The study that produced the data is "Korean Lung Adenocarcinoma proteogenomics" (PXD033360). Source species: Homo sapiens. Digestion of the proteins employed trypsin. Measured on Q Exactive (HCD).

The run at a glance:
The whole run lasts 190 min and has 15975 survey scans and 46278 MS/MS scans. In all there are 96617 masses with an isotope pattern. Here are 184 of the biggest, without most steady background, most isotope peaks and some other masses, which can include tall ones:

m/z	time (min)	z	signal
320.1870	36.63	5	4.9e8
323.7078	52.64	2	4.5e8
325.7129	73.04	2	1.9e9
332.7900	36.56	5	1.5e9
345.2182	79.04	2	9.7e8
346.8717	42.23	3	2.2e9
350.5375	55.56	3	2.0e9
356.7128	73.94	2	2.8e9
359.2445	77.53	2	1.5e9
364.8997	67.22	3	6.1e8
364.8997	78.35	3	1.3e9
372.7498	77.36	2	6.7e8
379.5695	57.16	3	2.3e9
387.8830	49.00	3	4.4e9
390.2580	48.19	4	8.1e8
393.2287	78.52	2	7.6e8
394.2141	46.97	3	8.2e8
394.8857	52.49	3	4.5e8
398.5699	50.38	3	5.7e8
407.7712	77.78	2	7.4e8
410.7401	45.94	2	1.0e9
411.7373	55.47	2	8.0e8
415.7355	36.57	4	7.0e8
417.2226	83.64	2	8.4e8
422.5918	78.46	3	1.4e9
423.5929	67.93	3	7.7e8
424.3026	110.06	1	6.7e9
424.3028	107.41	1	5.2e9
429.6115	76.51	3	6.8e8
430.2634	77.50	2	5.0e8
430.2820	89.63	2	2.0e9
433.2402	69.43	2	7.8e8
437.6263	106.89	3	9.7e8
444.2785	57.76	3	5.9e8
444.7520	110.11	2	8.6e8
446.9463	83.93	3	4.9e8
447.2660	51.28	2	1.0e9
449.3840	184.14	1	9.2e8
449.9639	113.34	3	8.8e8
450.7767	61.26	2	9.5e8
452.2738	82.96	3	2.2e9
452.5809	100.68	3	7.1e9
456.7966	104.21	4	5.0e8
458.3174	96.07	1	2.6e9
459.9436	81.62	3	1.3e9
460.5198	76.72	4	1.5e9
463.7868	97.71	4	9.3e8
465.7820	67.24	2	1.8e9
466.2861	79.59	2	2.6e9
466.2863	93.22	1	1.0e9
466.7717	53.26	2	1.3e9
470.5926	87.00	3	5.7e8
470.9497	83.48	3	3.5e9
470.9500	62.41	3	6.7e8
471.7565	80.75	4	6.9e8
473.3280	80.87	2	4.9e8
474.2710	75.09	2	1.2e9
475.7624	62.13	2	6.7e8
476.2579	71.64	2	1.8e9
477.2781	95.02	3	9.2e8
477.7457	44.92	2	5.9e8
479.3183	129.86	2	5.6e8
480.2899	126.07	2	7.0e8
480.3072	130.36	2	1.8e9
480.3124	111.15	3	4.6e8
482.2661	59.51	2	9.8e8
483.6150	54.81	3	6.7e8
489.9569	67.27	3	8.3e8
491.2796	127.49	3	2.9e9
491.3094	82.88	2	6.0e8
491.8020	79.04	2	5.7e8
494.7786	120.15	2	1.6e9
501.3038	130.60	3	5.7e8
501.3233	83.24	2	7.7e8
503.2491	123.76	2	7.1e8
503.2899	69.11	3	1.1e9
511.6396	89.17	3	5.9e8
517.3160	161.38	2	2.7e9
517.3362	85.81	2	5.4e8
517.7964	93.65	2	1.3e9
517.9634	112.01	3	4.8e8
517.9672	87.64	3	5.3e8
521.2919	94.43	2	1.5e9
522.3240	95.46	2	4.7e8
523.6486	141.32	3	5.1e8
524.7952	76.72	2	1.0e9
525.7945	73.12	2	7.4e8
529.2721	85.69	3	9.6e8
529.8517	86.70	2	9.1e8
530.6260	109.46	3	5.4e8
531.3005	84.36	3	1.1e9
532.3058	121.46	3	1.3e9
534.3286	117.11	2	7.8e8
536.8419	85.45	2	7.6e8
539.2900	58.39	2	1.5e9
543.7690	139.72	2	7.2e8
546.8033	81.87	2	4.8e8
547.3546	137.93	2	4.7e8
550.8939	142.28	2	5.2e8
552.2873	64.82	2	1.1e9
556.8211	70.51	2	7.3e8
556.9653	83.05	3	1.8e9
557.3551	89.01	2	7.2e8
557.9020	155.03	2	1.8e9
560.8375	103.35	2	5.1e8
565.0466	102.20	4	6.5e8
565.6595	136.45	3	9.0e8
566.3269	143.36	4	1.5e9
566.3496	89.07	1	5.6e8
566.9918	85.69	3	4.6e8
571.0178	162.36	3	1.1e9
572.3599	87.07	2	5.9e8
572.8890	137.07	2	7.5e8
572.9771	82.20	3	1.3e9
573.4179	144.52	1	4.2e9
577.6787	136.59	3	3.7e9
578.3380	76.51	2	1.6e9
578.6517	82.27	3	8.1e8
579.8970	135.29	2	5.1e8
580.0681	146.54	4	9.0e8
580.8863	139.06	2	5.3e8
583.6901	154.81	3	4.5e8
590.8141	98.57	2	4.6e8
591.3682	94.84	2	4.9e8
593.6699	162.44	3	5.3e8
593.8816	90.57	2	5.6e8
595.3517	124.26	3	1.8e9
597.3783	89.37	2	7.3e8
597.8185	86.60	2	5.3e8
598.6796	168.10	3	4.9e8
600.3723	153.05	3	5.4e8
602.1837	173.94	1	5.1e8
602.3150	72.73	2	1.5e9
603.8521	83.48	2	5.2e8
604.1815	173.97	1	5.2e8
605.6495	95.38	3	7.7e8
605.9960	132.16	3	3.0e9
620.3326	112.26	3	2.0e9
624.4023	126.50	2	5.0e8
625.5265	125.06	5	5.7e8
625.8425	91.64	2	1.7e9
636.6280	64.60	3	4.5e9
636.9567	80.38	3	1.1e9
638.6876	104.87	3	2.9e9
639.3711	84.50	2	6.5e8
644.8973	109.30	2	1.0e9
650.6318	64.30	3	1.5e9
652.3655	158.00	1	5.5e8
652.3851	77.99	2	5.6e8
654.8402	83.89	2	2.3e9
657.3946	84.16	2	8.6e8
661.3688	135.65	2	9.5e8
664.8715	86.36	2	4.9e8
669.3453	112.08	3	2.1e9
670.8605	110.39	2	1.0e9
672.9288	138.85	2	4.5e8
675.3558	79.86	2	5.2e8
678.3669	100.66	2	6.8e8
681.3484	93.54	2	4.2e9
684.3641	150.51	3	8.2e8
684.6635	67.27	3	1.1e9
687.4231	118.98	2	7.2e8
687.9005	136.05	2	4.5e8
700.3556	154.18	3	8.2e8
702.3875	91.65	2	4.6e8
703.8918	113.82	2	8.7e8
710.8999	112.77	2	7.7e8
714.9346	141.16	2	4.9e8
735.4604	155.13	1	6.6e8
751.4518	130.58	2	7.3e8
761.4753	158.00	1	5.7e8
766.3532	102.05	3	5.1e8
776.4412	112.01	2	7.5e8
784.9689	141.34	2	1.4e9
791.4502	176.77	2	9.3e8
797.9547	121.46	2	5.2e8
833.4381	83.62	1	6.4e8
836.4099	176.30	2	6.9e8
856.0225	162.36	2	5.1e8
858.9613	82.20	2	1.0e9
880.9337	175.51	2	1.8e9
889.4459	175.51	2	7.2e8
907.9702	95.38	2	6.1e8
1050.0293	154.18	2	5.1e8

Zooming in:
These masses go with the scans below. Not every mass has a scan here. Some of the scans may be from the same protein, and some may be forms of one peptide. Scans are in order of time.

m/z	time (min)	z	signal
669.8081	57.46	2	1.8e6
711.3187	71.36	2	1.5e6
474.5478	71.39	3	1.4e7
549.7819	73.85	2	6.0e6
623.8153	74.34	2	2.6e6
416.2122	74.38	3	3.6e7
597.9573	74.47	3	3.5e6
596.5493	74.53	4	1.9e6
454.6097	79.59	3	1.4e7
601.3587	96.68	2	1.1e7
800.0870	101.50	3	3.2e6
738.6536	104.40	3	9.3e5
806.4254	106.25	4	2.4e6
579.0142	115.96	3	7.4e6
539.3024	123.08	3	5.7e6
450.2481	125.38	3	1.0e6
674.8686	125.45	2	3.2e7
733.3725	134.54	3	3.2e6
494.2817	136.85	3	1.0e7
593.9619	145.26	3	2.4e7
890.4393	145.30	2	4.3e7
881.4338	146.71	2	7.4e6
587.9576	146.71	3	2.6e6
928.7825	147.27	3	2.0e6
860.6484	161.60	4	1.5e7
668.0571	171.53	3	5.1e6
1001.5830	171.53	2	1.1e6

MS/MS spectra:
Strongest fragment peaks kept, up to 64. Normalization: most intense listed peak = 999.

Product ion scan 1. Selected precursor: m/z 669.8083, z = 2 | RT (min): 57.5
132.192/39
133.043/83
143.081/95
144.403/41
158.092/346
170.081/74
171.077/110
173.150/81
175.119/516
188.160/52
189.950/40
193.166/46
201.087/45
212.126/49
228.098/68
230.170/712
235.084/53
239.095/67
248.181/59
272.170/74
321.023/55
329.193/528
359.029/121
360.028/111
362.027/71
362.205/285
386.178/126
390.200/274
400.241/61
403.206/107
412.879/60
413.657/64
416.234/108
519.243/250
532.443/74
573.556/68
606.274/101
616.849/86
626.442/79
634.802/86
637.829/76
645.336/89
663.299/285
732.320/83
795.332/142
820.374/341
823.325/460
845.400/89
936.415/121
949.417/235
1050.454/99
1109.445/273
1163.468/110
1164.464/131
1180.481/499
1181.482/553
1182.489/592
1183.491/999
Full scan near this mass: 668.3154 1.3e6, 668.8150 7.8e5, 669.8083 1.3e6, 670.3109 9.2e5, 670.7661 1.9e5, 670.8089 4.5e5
Annotation:
175.12  y_1 +R
403.21  y_4 +NGG
820.37  y_8
949.42  y_9 +E
390.20  b_1 +[TMT6plex]-C[Carbamidomethyl]
519.24  b_2 +E
606.27  b_3 +S
663.30  b_4 +G
823.33  b_5 +C[Carbamidomethyl]
936.42  b_6 +L
1050.45  b_7 +N
158.09  y_1-17
386.18  y_4-17
362.21  a_1
795.33  a_5
133.04  imm C(cam)
230.17  intact tag
First choice: [TMT6plex]-C[Carbamidomethyl]ESGC[Carbamidomethyl]LNGGR (near certain, 99%)

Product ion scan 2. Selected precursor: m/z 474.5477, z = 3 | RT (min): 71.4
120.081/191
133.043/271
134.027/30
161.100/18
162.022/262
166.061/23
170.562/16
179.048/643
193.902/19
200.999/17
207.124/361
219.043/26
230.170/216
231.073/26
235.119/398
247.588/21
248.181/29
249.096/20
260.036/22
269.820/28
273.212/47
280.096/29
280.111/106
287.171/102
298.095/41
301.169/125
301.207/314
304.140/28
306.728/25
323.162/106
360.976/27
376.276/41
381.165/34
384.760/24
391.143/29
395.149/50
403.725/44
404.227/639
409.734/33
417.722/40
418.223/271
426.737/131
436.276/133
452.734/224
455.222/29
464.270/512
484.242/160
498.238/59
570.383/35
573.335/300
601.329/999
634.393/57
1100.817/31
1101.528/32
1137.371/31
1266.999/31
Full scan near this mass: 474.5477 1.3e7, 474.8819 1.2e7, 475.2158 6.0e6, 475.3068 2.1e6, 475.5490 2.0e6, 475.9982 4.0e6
Annotation:
179.05  y_1 +C[Carbamidomethyl]
280.10  y_2 +T
301.21  b_1 +[TMT6plex]-A
464.27  b_2 +Y
601.33  b_3 +H
301.17  b_3(2+)
418.22  b_5(2+) +PH
498.24  b_6(2+) +C[Carbamidomethyl]
273.21  a_1
436.28  a_2
573.34  a_3
207.12  int(HP-28)
235.12  int(HP)
298.10  int(HC[Carbamidomethyl])
395.15  int(PHC[Carbamidomethyl])
120.08  imm F
133.04  imm C(cam)
230.17  intact tag
First choice: [TMT6plex]-AYHPHC[Carbamidomethyl]FTC[Carbamidomethyl] (near certain, 99%)

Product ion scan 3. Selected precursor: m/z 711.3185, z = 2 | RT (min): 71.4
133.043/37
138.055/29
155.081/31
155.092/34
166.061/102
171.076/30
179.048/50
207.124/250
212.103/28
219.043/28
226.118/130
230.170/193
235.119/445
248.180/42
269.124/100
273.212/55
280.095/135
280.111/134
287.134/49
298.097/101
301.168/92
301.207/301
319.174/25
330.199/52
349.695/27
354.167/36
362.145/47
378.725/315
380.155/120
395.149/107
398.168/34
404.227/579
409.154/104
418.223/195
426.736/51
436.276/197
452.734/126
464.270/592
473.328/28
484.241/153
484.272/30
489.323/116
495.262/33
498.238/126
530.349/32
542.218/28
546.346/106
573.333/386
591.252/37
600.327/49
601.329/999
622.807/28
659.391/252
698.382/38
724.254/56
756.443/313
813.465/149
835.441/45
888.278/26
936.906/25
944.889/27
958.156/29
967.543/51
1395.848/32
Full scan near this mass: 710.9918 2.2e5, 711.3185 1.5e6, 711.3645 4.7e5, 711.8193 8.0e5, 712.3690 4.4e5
The same neutral mass as scan 2, in a different charge state and at about the same time. The peaks in common include that scan's b_1, b_2, b_3, b_5(2+), b_6(2+), y_1 and y_2.
Annotation:
179.05  y_1 +C[Carbamidomethyl]
280.10  y_2 +T
724.25  y_5 +HC[Carbamidomethyl]F
301.21  b_1 +[TMT6plex]-A
464.27  b_2 +Y
601.33  b_3 +H
698.38  b_4 +P
349.70  b_4(2+)
835.44  b_5 +H
418.22  b_5(2+)
498.24  b_6(2+) +C[Carbamidomethyl]
409.15  y_3-18
273.21  a_1
436.28  a_2
573.33  a_3
207.12  int(HP-28)
235.12  int(HP)
298.10  int(HC[Carbamidomethyl])
395.15  int(PHC[Carbamidomethyl])
542.22  int(PHC[Carbamidomethyl]F)
133.04  imm C(cam)
230.17  intact tag
First choice: [TMT6plex]-AYHPHC[Carbamidomethyl]FTC[Carbamidomethyl] (near certain, 99%)

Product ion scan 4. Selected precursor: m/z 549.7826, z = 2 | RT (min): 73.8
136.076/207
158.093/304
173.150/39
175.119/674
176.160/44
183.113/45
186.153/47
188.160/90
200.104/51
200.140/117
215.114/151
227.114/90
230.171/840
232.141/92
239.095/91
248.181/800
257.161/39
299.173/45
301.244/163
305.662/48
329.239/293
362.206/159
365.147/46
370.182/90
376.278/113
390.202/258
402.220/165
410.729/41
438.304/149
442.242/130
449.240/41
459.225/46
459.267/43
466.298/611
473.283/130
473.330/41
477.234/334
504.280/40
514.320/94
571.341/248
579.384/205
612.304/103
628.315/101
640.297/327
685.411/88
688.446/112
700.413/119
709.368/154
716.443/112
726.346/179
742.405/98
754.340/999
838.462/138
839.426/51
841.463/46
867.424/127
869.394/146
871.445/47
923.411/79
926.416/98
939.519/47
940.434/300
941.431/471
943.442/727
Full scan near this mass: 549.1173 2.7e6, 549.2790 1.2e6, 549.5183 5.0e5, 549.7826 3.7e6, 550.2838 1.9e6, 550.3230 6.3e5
Annotation:
175.12  y_1 +R
232.14  y_2 +G
459.27  y_4 +NI
709.37  y_6 +SY
390.20  b_1 +[TMT6plex]-C[Carbamidomethyl]
477.23  b_2 +S
640.30  b_3 +Y
754.34  b_4 +N
867.42  b_5 +I
158.09  y_1-17
215.11  y_2-17
442.24  y_4-17
459.23  b_2-18
362.21  a_1
449.24  a_2
612.30  a_3
726.35  a_4
839.43  a_5
365.15  int(SYN)
136.08  imm Y
230.17  intact tag
First choice: [TMT6plex]-C[Carbamidomethyl]SYNIGR (near certain, 99%)

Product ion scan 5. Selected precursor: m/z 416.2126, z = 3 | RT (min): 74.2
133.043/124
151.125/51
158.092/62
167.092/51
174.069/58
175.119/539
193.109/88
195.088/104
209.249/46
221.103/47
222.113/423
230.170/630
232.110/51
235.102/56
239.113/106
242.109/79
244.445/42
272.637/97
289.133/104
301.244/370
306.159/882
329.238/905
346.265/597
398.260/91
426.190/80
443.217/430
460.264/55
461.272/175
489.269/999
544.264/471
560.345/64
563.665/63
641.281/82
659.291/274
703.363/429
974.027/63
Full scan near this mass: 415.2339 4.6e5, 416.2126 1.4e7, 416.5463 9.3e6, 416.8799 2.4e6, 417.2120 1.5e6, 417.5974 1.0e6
Annotation:
175.12  y_1 +R
306.16  y_2 +M
443.22  y_3 +H
222.11  y_3(2+)
544.26  y_4 +T
272.64  y_4(2+)
659.29  y_5 +D
329.24  b_1 +[TMT6plex]-V
489.27  b_2 +C[Carbamidomethyl]
703.36  b_4 +VD
158.09  y_1-17
289.13  y_2-17
426.19  y_3-17
641.28  y_5-18
301.24  a_1
461.27  a_2
560.35  a_3
221.10  int(TH-18)
239.11  int(TH)
133.04  imm C(cam)
230.17  intact tag
First choice: [TMT6plex]-VC[Carbamidomethyl]VDTHMR (near certain, 99%)

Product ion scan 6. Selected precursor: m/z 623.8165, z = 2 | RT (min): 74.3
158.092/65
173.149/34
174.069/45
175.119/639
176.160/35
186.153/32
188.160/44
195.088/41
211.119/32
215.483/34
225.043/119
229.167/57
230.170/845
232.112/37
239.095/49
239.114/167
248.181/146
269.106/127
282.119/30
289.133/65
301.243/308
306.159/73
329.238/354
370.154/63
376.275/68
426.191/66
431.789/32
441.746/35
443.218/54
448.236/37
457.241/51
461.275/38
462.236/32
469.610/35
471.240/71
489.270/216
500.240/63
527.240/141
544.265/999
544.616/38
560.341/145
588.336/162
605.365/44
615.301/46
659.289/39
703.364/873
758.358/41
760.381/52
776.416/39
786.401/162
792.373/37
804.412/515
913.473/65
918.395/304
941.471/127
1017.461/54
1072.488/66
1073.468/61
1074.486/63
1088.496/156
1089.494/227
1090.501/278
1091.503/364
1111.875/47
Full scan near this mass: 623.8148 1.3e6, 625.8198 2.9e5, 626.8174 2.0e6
The same neutral mass as scan 5, in a different charge state and at about the same time. Recurring here: that scan's b_1, b_2, b_4, y_1, y_2, y_3, y_4 and y_5.
Annotation:
175.12  y_1 +R
306.16  y_2 +M
443.22  y_3 +H
544.27  y_4 +T
659.29  y_5 +D
758.36  y_6 +V
918.40  y_7 +C[Carbamidomethyl]
329.24  b_1 +[TMT6plex]-V
489.27  b_2 +C[Carbamidomethyl]
588.34  b_3 +V
703.36  b_4 +D
804.41  b_5 +T
941.47  b_6 +H
471.24  b_6(2+)
158.09  y_1-17
289.13  y_2-17
426.19  y_3-17
527.24  y_4-17
786.40  b_5-18
462.24  b_6-18(2+)
301.24  a_1
461.28  a_2
560.34  a_3
776.42  a_5
913.47  a_6
615.30  prec-17(2+)
211.12  int(TH-28)
239.11  int(TH)
269.11  int(HM)
370.15  int(THM)
230.17  intact tag
First choice: [TMT6plex]-VC[Carbamidomethyl]VDTHMR (near certain, 99%)

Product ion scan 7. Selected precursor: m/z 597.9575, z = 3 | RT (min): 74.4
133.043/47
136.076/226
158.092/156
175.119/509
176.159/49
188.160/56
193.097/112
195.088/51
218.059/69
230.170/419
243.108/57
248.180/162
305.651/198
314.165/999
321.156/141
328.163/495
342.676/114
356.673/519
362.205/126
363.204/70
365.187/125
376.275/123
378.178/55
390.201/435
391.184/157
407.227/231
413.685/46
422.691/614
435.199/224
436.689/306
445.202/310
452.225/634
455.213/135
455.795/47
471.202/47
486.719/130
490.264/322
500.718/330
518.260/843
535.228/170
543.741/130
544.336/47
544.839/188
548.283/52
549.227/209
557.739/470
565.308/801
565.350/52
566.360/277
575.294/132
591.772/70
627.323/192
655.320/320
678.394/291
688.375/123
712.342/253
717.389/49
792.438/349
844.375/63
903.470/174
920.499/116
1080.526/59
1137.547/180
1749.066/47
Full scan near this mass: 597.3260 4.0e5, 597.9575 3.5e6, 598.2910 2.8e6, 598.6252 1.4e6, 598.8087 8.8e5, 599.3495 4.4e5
Annotation:
175.12  y_1 +R
452.23  y_4 +GGY
565.31  y_5 +I
678.39  y_6 +I
792.44  y_7 +N
920.50  y_8 +Q
1080.53  y_9 +C[Carbamidomethyl]
1137.55  y_10 +G
390.20  b_1 +[TMT6plex]-C[Carbamidomethyl]
518.26  b_2 +Q
655.32  b_3 +H
328.16  b_3(2+)
712.34  b_4 +G
356.67  b_4(2+)
436.69  b_5(2+) +C[Carbamidomethyl]
500.72  b_6(2+) +Q
557.74  b_7(2+) +N
158.09  y_1-17
321.16  y_2-17
378.18  y_3-17
435.20  y_4-17
548.28  y_5-17
903.47  y_8-17
549.23  b_7-17(2+)
362.21  a_1
490.26  a_2
627.32  a_3
195.09  int(HG)
218.06  int(GC[Carbamidomethyl])
243.11  int(QN)
133.04  imm C(cam)
136.08  imm Y
230.17  intact tag
First choice: [TMT6plex]-C[Carbamidomethyl]QHGC[Carbamidomethyl]QNIIGGYR (likely, 80%); or [TMT6plex]-C[Carbamidomethyl]QHGC[Carbamidomethyl]QNILGGYR (long shot, 15%)

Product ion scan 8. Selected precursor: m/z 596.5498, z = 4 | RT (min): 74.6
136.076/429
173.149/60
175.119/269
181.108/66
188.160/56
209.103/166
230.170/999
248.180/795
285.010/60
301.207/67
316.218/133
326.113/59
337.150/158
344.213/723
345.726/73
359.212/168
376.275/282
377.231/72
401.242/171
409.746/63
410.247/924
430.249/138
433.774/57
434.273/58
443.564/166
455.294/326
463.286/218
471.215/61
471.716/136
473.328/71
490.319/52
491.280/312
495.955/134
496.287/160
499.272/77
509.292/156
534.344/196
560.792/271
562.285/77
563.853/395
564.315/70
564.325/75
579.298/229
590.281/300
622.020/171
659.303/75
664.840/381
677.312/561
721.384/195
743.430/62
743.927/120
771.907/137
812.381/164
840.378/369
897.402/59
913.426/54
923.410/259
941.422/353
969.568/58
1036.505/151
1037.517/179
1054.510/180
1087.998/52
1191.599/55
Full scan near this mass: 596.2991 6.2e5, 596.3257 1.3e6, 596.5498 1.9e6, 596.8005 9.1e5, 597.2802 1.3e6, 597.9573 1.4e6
Annotation:
376.28  y_1 +K[TMT6plex]
534.34  y_3 +GT
345.73  y_4(2+) +R
410.25  y_5(2+) +E
560.79  y_8(2+) +EGD
664.84  y_10(2+) +HA
443.56  y_10(3+)
721.38  y_11(2+) +I
771.91  y_12(2+) +T
359.21  b_1 +[TMT6plex]-E
430.25  b_2 +A
590.28  b_3 +C[Carbamidomethyl]
677.31  b_4 +S
840.38  b_5 +Y
941.42  b_6 +T
1054.51  b_7 +I
401.24  y_5-18(2+)
659.30  b_4-18
923.41  b_6-18
1036.51  b_7-18
562.29  a_3
812.38  a_5
913.43  a_6
181.11  int(HA-28)
209.10  int(HA)
136.08  imm Y
230.17  intact tag
First choice: [TMT6plex]-EAC[Carbamidomethyl]SYTIHAEGDERGTK[TMT6plex] isolated at M+1 (near certain, 99%)

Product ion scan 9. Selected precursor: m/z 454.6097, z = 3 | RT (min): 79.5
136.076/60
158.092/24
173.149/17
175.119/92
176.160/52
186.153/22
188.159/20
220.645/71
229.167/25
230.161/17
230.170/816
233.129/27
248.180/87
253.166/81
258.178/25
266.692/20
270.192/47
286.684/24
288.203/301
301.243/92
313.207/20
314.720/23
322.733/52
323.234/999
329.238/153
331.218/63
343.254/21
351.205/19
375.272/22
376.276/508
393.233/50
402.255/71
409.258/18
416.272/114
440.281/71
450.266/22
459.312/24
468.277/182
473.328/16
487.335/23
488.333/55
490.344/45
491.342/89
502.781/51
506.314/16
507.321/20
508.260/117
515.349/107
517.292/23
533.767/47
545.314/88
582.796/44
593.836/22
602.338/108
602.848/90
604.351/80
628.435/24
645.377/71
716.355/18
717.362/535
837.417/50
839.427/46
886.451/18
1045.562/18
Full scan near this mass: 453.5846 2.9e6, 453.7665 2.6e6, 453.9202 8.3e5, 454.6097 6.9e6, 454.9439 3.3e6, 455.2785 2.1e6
Annotation:
376.28  y_1 +K[TMT6plex]
266.69  y_2(2+) +R
323.23  y_3(2+) +L
409.26  y_5(2+) +GD
517.29  y_7(2+) +SE
329.24  b_1 +[TMT6plex]-V
416.27  b_2 +S
545.31  b_3 +E
602.34  b_4 +G
717.36  b_5 +D
515.35  y_2-17
258.18  y_2-17(2+)
628.44  y_3-17
314.72  y_3-17(2+)
301.24  a_1
270.19  int(LR)
230.17  intact tag
First choice: [TMT6plex]-VSEGDLRK[TMT6plex] (near certain, 99%)

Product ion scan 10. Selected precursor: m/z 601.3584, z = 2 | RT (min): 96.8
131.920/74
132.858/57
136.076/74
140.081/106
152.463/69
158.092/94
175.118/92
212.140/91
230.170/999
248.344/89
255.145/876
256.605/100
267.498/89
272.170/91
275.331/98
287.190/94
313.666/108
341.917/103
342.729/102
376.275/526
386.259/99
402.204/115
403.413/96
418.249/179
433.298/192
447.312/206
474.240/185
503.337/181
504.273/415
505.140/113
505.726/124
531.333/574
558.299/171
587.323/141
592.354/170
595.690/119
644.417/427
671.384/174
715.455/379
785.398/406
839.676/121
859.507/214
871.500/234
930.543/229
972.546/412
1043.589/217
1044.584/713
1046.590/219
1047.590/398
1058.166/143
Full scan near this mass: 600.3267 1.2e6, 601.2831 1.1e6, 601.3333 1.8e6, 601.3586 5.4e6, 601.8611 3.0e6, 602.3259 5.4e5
Annotation:
175.12  y_1 +R
272.17  y_2 +P
558.30  y_6
671.38  y_7 +L
871.50  y_9 +SL
418.25  b_2 +[TMT6plex]-TS
531.33  b_3 +L
644.42  b_4 +L
715.46  b_5 +A
859.51  b_7 +SG
930.54  b_8 +A
158.09  y_1-17
255.15  y_2-17
503.34  a_3
592.35  prec-18(2+)
230.17  intact tag
First choice: [TMT6plex]-TSLLASGAPR (near certain, 99%)

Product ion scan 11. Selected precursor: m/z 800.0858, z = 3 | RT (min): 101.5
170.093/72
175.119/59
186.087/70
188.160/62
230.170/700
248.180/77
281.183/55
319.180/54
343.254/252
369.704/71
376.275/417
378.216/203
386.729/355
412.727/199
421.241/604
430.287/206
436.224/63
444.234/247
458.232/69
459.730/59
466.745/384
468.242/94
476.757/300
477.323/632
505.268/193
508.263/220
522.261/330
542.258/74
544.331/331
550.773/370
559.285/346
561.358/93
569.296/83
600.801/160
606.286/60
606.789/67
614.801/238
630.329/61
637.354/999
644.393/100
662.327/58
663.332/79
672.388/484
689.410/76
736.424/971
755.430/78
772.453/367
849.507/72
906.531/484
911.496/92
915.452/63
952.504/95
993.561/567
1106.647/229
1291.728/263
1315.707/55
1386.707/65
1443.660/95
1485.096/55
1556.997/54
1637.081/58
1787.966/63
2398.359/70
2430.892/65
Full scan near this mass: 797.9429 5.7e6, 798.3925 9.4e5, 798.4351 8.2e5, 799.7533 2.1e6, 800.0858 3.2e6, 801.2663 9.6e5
Annotation:
376.28  y_1 +K[TMT6plex]
477.32  y_2 +T
637.35  y_3 +C[Carbamidomethyl]
319.18  y_3(2+)
736.42  y_4 +V
849.51  y_5 +I
906.53  y_6 +G
993.56  y_7 +S
1106.65  y_8 +L
1291.73  y_10 +GQ
343.25  b_1 +[TMT6plex]-I
430.29  b_2 +S
544.33  b_3 +N
672.39  b_4 +Q
755.43  b_5-64
915.45  b_6-64
644.39  a_4
186.09  int(QG)
230.17  intact tag
First choice: [TMT6plex]-ISNQM[Oxidation]C[Carbamidomethyl]QGQLSGIVC[Carbamidomethyl]TK[TMT6plex] (very likely, 90%)

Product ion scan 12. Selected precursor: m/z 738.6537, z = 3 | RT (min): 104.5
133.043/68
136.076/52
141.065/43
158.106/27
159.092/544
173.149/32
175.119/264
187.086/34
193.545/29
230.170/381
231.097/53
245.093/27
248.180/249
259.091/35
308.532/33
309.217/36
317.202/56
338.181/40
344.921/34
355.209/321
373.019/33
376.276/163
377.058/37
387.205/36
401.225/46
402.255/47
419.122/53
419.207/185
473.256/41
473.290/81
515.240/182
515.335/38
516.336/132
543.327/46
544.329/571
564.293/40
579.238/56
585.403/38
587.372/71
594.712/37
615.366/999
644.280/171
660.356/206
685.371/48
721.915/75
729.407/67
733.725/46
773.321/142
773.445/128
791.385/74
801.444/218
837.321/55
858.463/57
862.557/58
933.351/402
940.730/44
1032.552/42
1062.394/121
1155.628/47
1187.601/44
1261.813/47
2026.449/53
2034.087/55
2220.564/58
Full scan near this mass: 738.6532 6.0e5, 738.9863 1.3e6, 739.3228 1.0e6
Annotation:
175.12  y_1 +R
419.21  y_3 +PM[Oxidation]
579.24  y_4 +C[Carbamidomethyl]
837.32  y_6 +EE
317.20  b_1 +[TMT6plex]-S
473.29  b_3 +VG
544.33  b_4 +A
615.37  b_5 +A
801.44  b_6 +W
858.46  b_7 +G
355.21  y_3-64
515.24  y_4-64
644.28  y_5-64
773.32  y_6-64
933.35  y_7-64
1062.39  y_8-64
516.34  a_4
587.37  a_5
773.45  a_6
231.10  int(TE)
245.09  int(PM[Oxidation])
259.09  int(EE)
419.12  int(EEC[Carbamidomethyl])
133.04  imm C(cam)
159.09  imm W
230.17  intact tag
First choice: [TMT6plex]-SVGAAWGTEEC[Carbamidomethyl]EEC[Carbamidomethyl]PM[Oxidation]R (very likely, 85%); or [TMT6plex]-SVGAAWGTEEC[Carbamidomethyl]EEC[Carbamidomethyl]P[Oxidation]MR (long shot, 15%)

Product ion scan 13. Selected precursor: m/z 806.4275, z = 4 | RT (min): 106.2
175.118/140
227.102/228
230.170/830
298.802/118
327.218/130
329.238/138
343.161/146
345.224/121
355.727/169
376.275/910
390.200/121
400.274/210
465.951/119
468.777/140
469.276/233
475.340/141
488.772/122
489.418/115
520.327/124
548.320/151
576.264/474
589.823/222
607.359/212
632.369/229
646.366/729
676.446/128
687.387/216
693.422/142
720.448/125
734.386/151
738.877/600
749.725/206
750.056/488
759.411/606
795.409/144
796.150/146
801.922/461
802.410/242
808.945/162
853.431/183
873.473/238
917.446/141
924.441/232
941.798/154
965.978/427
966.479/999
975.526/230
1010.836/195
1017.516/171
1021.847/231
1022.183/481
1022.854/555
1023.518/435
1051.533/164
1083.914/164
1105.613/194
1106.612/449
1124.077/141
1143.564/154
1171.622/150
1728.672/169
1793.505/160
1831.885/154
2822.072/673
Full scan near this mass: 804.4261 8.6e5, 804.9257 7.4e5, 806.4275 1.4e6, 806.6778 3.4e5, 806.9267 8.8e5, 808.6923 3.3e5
Annotation:
376.28  y_1 +K[TMT6plex]
475.34  y_2 +V
975.53  y_6
738.88  y_10(2+)
917.45  y_13(2+) +EVE
965.98  y_14(2+) +P
1143.56  y_18(2+)
400.27  b_2 +[TMT6plex]-GL
327.22  b_4(2+) +PR
355.73  b_5(2+) +G
468.78  b_7(2+) +PE
589.82  b_10(2+) +GQG
646.37  b_11(2+) +L
759.41  b_13(2+) +PE
808.95  b_14(2+) +V
873.47  b_15(2+) +E
1124.08  b_19(2+)
749.73  b_19(3+)
693.42  b_5-17
488.77  b_8-17(2+)
801.92  prec-17(4+)
230.17  intact tag
469.28  b_7(2+) 13C
750.06  b_19(3+) 13C
966.48  y_14(2+) 13C
First choice: [TMT6plex]-GLPRGPEGQGLPEVETREDEEQNVK[TMT6plex] isolated at M+1 (near certain, 99%)

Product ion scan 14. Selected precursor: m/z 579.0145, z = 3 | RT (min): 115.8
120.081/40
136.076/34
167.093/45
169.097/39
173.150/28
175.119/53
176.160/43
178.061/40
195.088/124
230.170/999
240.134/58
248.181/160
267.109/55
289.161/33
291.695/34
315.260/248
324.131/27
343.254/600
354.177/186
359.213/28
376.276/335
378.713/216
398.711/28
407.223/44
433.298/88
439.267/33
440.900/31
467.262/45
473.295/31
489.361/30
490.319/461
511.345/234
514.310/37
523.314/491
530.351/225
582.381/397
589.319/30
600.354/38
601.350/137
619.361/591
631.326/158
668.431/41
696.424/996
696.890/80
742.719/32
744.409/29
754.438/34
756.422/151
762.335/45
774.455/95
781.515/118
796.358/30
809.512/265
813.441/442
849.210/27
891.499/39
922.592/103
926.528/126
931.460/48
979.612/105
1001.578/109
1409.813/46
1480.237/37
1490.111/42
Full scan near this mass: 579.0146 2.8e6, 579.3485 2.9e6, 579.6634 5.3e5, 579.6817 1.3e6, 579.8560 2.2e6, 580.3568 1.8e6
Annotation:
376.28  y_1 +K[TMT6plex]
490.32  y_2 +N
619.36  y_3 +E
756.42  y_4 +H
378.71  y_4(2+)
813.44  y_5 +G
407.22  y_5(2+)
926.53  y_6 +L
696.89  y_11(2+)
343.25  b_1 +[TMT6plex]-I
511.35  b_3 +PA
582.38  b_4 +A
696.42  b_5 +N
809.51  b_6 +I
922.59  b_7 +L
979.61  b_8 +G
473.30  y_2-17
601.35  y_3-18
398.71  y_5-17(2+)
315.26  a_1
668.43  a_5
781.52  a_6
167.09  int(GH-28)
169.10  int(PA)
195.09  int(GH)
240.13  int(PAA)
267.11  int(HE)
324.13  int(GHE)
354.18  int(PAAN)
467.26  int(PAANI)
230.17  intact tag
First choice: [TMT6plex]-IPAANILGHENK[TMT6plex] (near certain, 99%)

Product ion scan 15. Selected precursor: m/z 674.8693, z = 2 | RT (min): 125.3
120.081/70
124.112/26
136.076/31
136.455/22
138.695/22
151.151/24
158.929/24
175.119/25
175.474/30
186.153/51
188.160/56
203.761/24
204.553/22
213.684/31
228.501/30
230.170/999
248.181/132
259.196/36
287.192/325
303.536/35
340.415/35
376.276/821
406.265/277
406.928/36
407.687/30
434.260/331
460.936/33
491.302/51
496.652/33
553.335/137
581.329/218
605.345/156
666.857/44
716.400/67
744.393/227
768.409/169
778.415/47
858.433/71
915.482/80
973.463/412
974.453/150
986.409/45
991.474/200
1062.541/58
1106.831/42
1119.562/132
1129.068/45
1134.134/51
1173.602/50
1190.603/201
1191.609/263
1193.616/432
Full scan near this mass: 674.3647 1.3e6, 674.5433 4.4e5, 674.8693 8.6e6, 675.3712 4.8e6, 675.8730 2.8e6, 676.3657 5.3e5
Annotation:
376.28  y_1 +K[TMT6plex]
491.30  y_2 +D
605.35  y_3 +N
768.41  y_4 +Y
915.48  y_5 +F
1062.54  y_6 +F
287.19  b_1 +[TMT6plex]-G
434.26  b_2 +F
581.33  b_3 +F
744.39  b_4 +Y
858.43  b_5 +N
973.46  b_6 +D
259.20  a_1
406.27  a_2
553.34  a_3
716.40  a_4
120.08  imm F
136.08  imm Y
230.17  intact tag
First choice: [TMT6plex]-GFFYNDK[TMT6plex] (near certain, 99%)

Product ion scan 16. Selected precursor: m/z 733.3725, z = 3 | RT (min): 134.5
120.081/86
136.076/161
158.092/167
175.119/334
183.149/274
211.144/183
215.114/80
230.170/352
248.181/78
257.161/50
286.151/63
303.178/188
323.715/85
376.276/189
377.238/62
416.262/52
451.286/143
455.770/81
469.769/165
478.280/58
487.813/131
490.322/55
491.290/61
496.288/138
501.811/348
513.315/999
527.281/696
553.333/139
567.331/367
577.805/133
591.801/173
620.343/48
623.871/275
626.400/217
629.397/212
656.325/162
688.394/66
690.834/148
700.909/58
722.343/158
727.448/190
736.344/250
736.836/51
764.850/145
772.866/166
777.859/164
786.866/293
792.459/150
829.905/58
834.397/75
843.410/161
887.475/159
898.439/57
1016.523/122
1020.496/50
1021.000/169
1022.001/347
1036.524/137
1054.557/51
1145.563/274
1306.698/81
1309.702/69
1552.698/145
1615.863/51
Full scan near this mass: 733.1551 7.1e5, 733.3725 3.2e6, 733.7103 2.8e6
Annotation:
175.12  y_1 +R
303.18  y_3 +AG
416.26  y_4 +I
513.32  y_5 +P
257.16  y_5(2+)
626.40  y_6 +L
727.45  y_7 +T
887.48  y_8 +C[Carbamidomethyl]
1016.52  y_9 +E
1145.56  y_10 +E
1552.70  y_13 +YED
377.24  b_1 +[TMT6plex]-F
490.32  b_2 +L
323.72  b_3(2+) +R
469.77  b_5(2+) +YE
527.28  b_6(2+) +D
591.80  b_7(2+) +E
656.33  b_8(2+) +E
736.34  b_9(2+) +C[Carbamidomethyl]
786.87  b_10(2+) +T
843.41  b_11(2+) +L
158.09  y_1-17
215.11  y_2-17
286.15  y_3-17
496.29  y_5-17
629.40  b_3-17
792.46  b_4-17
1036.52  b_6-17
777.86  b_10-18(2+)
834.40  b_11-18(2+)
183.15  int(LP-28)
211.14  int(LP)
120.08  imm F
136.08  imm Y
230.17  intact tag
First choice: [TMT6plex]-FLRYEDEEC[Carbamidomethyl]TLPIAGR (near certain, 99%)

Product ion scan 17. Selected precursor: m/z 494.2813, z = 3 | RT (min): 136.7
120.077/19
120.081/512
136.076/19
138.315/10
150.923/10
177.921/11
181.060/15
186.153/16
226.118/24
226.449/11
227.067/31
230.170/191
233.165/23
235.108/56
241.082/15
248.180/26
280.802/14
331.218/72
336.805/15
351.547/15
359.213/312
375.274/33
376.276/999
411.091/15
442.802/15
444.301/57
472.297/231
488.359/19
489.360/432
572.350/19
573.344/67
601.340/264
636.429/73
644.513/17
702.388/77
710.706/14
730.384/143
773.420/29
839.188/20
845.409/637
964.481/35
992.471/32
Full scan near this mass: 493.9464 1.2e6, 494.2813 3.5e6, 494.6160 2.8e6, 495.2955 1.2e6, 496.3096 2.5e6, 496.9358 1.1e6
Annotation:
376.28  y_1 +K[TMT6plex]
489.36  y_2 +I
636.43  y_3 +F
359.21  b_1 +[TMT6plex]-E
472.30  b_2 +L
601.34  b_3 +E
730.38  b_4 +E
845.41  b_5 +D
992.47  b_6 +F
331.22  a_1
444.30  a_2
573.34  a_3
702.39  a_4
964.48  a_6
120.08  imm F
230.17  intact tag
First choice: [TMT6plex]-ELEEDFIK[TMT6plex] (near certain, 99%)

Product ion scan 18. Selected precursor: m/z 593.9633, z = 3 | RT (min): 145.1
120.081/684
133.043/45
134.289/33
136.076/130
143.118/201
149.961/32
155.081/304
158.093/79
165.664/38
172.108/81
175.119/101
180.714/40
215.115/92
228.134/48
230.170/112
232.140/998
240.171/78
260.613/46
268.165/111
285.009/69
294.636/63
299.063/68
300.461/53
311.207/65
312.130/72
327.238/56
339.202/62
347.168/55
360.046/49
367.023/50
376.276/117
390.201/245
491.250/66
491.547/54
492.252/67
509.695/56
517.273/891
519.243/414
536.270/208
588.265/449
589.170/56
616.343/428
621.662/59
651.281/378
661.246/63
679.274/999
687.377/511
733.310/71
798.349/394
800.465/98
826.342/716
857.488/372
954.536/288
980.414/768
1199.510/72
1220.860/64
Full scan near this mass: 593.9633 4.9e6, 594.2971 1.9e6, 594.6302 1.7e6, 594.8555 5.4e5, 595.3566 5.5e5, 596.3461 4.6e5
Annotation:
175.12  y_1 +R
232.14  y_2 +G
347.17  y_3 +D
517.27  y_5 +GL
616.34  y_6 +V
687.38  y_7 +A
800.47  y_8 +L
857.49  y_9 +G
954.54  y_10 +P
390.20  b_1 +[TMT6plex]-C[Carbamidomethyl]
519.24  b_2 +E
679.27  b_3 +C[Carbamidomethyl]
826.34  b_4 +F
980.41  b_6 +PG
158.09  y_1-17
215.12  y_2-17
491.25  a_2
651.28  a_3
798.35  a_4
155.08  int(PG)
228.13  int(AVG)
268.17  int(PGL)
339.20  int(PGLA)
120.08  imm F
133.04  imm C(cam)
230.17  intact tag
First choice: [TMT6plex]-C[Carbamidomethyl]EC[Carbamidomethyl]FPGLAVGLDGR (near certain, 99%)

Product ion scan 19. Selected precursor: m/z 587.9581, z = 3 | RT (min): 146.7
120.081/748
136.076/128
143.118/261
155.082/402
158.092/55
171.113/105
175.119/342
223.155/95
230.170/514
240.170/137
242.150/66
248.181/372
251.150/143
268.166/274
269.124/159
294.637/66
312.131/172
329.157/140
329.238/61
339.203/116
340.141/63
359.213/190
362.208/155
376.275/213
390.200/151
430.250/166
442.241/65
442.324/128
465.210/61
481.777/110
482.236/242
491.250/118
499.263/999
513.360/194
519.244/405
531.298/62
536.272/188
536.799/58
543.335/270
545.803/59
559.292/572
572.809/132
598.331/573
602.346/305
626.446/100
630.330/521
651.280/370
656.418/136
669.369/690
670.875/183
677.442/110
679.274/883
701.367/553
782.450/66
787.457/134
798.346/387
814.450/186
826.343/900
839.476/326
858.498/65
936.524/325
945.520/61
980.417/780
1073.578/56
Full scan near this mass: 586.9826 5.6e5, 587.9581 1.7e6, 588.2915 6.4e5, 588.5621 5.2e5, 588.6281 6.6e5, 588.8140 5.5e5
Against scan 18, this peptide measures about 18.02 Da lighter. Recurring here: scan 18's b_1, b_2, b_3, b_4, b_6 and y_1. Shifted by that mass: scan 18's y_3 to 329.16, y_5 to 499.26, y_6 to 598.33, y_7 to 669.37, y_8 to 782.45.
Annotation:
175.12  y_1 +R
329.16  y_3 +D[Dehydrated]G
442.24  y_4 +L
499.26  y_5 +G
598.33  y_6 +V
669.37  y_7 +A
782.45  y_8 +L
839.48  y_9 +G
936.52  y_10 +P
390.20  b_1 +[TMT6plex]-C[Carbamidomethyl]
519.24  b_2 +E
679.27  b_3 +C[Carbamidomethyl]
826.34  b_4 +F
980.42  b_6 +PG
158.09  y_1-17
312.13  y_3-17
482.24  y_5-17
362.21  a_1
491.25  a_2
651.28  a_3
798.35  a_4
143.12  int(GL-28)
155.08  int(PG)
171.11  int(GL)
242.15  int(GLA)
268.17  int(PGL)
339.20  int(PGLA)
120.08  imm F
230.17  intact tag
First choice: [TMT6plex]-C[Carbamidomethyl]EC[Carbamidomethyl]FPGLAVGLD[Dehydrated]GR (very likely, 90%)

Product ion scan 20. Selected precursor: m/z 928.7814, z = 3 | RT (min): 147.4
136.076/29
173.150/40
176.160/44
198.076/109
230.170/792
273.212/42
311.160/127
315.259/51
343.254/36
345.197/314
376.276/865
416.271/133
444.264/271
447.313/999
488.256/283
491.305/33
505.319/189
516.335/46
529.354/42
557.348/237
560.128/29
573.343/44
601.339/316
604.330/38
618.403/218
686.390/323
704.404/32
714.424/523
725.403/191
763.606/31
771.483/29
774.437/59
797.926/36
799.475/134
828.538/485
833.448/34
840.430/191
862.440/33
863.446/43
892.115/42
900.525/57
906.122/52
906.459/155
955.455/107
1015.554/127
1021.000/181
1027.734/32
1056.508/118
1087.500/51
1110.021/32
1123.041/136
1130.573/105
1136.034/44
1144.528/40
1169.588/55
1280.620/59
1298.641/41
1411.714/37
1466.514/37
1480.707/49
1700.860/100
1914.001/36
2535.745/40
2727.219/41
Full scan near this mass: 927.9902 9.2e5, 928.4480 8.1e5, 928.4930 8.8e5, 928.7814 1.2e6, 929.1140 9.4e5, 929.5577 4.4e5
Annotation: no ion series assigned
First choice: unassigned

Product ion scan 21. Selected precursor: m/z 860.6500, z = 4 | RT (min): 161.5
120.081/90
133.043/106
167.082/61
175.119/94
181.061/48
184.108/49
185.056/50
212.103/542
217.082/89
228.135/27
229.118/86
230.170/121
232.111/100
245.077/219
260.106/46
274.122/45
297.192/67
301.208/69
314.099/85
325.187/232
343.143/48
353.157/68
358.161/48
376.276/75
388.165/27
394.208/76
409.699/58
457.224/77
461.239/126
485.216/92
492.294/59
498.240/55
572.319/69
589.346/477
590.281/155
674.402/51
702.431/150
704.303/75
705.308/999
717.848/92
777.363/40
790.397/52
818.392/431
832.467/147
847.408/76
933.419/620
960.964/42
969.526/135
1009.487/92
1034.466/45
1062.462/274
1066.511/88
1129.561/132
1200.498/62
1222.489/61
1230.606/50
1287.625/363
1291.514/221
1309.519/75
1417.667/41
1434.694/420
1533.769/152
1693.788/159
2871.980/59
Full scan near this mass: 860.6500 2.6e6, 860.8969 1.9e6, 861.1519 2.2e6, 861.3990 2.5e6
Annotation:
175.12  y_1 +R
492.29  y_4 +GLF
589.35  y_5 +P
702.43  y_6 +L
969.53  y_8 +H[Oxidation]N
1129.56  y_9 +C[Carbamidomethyl]
1230.61  y_10 +T
1287.63  y_11 +G
1434.69  y_12 +F
717.85  y_12(2+)
1533.77  y_13 +V
1693.79  y_14 +C[Carbamidomethyl]
847.41  y_14(2+)
960.96  y_16(2+) +NI
1009.49  y_17(2+) +P
301.21  b_1 +[TMT6plex]-A
461.24  b_2 +C[Carbamidomethyl]
590.28  b_3 +E
705.31  b_4 +D
818.39  b_5 +I
933.42  b_6 +D
1062.46  b_7 +E
1222.49  b_8 +C[Carbamidomethyl]
1309.52  b_9 +S
572.32  y_5-17
1417.67  y_12-17
1291.51  b_9-18
790.40  a_5
1034.47  a_7
184.11  int(PN-28)
212.10  int(PN)
217.08  int(ED-28)
228.14  int(NI)
229.12  int(DI)
232.11  int(C[Carbamidomethyl]V-28)
245.08  int(ED)
260.11  int(C[Carbamidomethyl]V)
274.12  int(IC[Carbamidomethyl])
325.19  int(LPN)
358.16  int(EDI)
388.17  int(NIC[Carbamidomethyl])
485.22  int(PNIC[Carbamidomethyl])
120.08  imm F
133.04  imm C(cam)
230.17  intact tag
First choice: [TMT6plex]-AC[Carbamidomethyl]EDIDEC[Carbamidomethyl]SLPNIC[Carbamidomethyl]VFGTC[Carbamidomethyl]H[Oxidation]NLPGLFR (long shot, 25%)

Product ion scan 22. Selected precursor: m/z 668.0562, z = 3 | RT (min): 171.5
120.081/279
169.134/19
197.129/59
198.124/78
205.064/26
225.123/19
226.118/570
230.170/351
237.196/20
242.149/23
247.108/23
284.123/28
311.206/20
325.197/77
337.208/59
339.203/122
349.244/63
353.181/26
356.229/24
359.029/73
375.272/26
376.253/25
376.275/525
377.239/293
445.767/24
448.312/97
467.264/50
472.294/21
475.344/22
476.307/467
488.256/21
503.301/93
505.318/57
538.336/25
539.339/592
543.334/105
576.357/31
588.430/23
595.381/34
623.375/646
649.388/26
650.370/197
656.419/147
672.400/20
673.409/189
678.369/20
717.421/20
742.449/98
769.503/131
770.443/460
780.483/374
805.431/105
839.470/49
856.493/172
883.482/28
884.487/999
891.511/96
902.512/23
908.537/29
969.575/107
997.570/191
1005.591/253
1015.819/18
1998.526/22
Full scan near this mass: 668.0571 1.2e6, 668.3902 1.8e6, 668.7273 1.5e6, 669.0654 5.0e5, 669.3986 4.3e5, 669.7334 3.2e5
Annotation:
376.28  y_1 +K[TMT6plex]
539.34  y_2 +Y
780.48  y_4 +IQ
908.54  y_5 +Q
1005.59  y_6 +P
503.30  y_6(2+)
377.24  b_1 +[TMT6plex]-F
476.31  b_2 +V
623.38  b_3 +F
770.44  b_4 +F
884.49  b_5 +N
997.57  b_6 +I
649.39  y_3-18
650.37  y_3-17
891.51  y_5-17
349.24  a_1
448.31  a_2
595.38  a_3
742.45  a_4
856.49  a_5
969.58  a_6
198.12  int(PQ-28)
226.12  int(PQ)
242.15  int(QI)
339.20  int(IPQ)
467.26  int(PQIQ)
120.08  imm F
230.17  intact tag
First choice: [TMT6plex]-FVFFNIPQIQYK[TMT6plex] (near certain, 99%)

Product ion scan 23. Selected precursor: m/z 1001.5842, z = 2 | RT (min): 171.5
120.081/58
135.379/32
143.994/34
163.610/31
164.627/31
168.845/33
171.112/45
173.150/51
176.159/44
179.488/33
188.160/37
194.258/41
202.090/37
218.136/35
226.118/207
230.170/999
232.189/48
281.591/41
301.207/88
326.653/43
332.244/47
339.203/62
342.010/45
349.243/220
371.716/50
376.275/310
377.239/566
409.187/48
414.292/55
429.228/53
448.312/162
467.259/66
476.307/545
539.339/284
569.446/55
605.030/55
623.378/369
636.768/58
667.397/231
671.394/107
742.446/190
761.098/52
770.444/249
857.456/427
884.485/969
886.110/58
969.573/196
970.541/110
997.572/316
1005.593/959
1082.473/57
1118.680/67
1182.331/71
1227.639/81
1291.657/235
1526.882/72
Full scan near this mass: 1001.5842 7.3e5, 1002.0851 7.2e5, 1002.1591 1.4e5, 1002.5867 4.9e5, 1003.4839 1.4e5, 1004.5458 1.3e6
The same neutral mass as scan 22, in a different charge state and at about the same time. Recurring here: that scan's b_2, b_3, b_4, b_5, b_6, y_1, y_2 and y_6.
Annotation:
376.28  y_1 +K[TMT6plex]
539.34  y_2 +Y
667.40  y_3 +Q
1005.59  y_6 +PQI
1118.68  y_7 +I
377.24  b_1 +[TMT6plex]-F
476.31  b_2 +V
623.38  b_3 +F
770.44  b_4 +F
884.49  b_5 +N
997.57  b_6 +I
349.24  a_1
448.31  a_2
742.45  a_4
969.57  a_6
226.12  int(PQ)
339.20  int(IPQ)
409.19  int(FFN)
467.26  int(PQIQ)
120.08  imm F
230.17  intact tag
First choice: [TMT6plex]-FVFFNIPQIQYK[TMT6plex] (near certain, 99%)

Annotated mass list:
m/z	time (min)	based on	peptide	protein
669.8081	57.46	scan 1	[TMT6plex]-C[Carbamidomethyl]ESGC[Carbamidomethyl]LNGGR	FBN1
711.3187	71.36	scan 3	[TMT6plex]-AYHPHC[Carbamidomethyl]FTC[Carbamidomethyl]	ZYX (or a close relative)
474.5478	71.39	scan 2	[TMT6plex]-AYHPHC[Carbamidomethyl]FTC[Carbamidomethyl]	ZYX (or a close relative)
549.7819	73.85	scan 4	[TMT6plex]-C[Carbamidomethyl]SYNIGR	FBN1
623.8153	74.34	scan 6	[TMT6plex]-VC[Carbamidomethyl]VDTHMR	FBN1 (or a close relative)
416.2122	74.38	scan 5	[TMT6plex]-VC[Carbamidomethyl]VDTHMR	FBN1 (or a close relative)
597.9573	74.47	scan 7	[TMT6plex]-C[Carbamidomethyl]QHGC[Carbamidomethyl]QNIIGGYR (I or L uncertain)	FBN1 (or a close relative)
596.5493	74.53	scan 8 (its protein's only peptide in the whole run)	[TMT6plex]-EAC[Carbamidomethyl]SYTIHAEGDERGTK[TMT6plex] isolated at M+1	ACSF3 (rests on one peptide)
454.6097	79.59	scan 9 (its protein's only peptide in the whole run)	[TMT6plex]-VSEGDLRK[TMT6plex]	RFC4 (rests on one peptide)
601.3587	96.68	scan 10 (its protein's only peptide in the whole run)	[TMT6plex]-TSLLASGAPR	ITGAL (rests on one peptide)
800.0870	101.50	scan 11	[TMT6plex]-ISNQM[Oxidation]C[Carbamidomethyl]QGQLSGIVC[Carbamidomethyl]TK[TMT6plex]	FBN1
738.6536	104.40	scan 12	[TMT6plex]-SVGAAWGTEEC[Carbamidomethyl]EEC[Carbamidomethyl]PM[Oxidation]R (site uncertain)	FBN1
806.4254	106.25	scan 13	[TMT6plex]-GLPRGPEGQGLPEVETREDEEQNVK[TMT6plex] isolated at M+1	CCDC93
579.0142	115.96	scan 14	[TMT6plex]-IPAANILGHENK[TMT6plex]	IVD
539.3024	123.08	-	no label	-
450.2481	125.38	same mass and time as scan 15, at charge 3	[TMT6plex]-GFFYNDK[TMT6plex]	FBN1
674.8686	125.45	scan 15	[TMT6plex]-GFFYNDK[TMT6plex]	FBN1
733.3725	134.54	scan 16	[TMT6plex]-FLRYEDEEC[Carbamidomethyl]TLPIAGR	FBN1
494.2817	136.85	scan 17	[TMT6plex]-ELEEDFIK[TMT6plex]	COTL1
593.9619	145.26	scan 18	[TMT6plex]-C[Carbamidomethyl]EC[Carbamidomethyl]FPGLAVGLDGR	FBN1
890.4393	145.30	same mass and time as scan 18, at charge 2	[TMT6plex]-C[Carbamidomethyl]EC[Carbamidomethyl]FPGLAVGLDGR	FBN1
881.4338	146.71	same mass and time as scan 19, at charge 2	[TMT6plex]-C[Carbamidomethyl]EC[Carbamidomethyl]FPGLAVGLD[Dehydrated]GR	FBN1
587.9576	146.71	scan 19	[TMT6plex]-C[Carbamidomethyl]EC[Carbamidomethyl]FPGLAVGLD[Dehydrated]GR	FBN1
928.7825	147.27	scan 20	no label	-
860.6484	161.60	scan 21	[TMT6plex]-AC[Carbamidomethyl]EDIDEC[Carbamidomethyl]SLPNIC[Carbamidomethyl]VFGTC[Carbamidomethyl]H[Oxidation]NLPGLFR (only a guess)	FBN1, if the peptide is right
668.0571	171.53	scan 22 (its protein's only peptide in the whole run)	[TMT6plex]-FVFFNIPQIQYK[TMT6plex]	MRPS25 (rests on one peptide)
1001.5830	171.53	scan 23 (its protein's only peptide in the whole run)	[TMT6plex]-FVFFNIPQIQYK[TMT6plex]	MRPS25 (rests on one peptide)

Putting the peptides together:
- Scans 1, 4, 5, 6, 7, 11, 12, 15, 16, 18 and 19: 9 peptides of Fibrillin-1 (FBN1, P35555). These scans cover residues 150-159, 190-206, 637-658, 959-974, 983-999, 1721-1727, 1796-1802 and 2577-2589 of its 2871 residues. 2 of the peptides could also come from a close relative. Scan 21 may belong here too.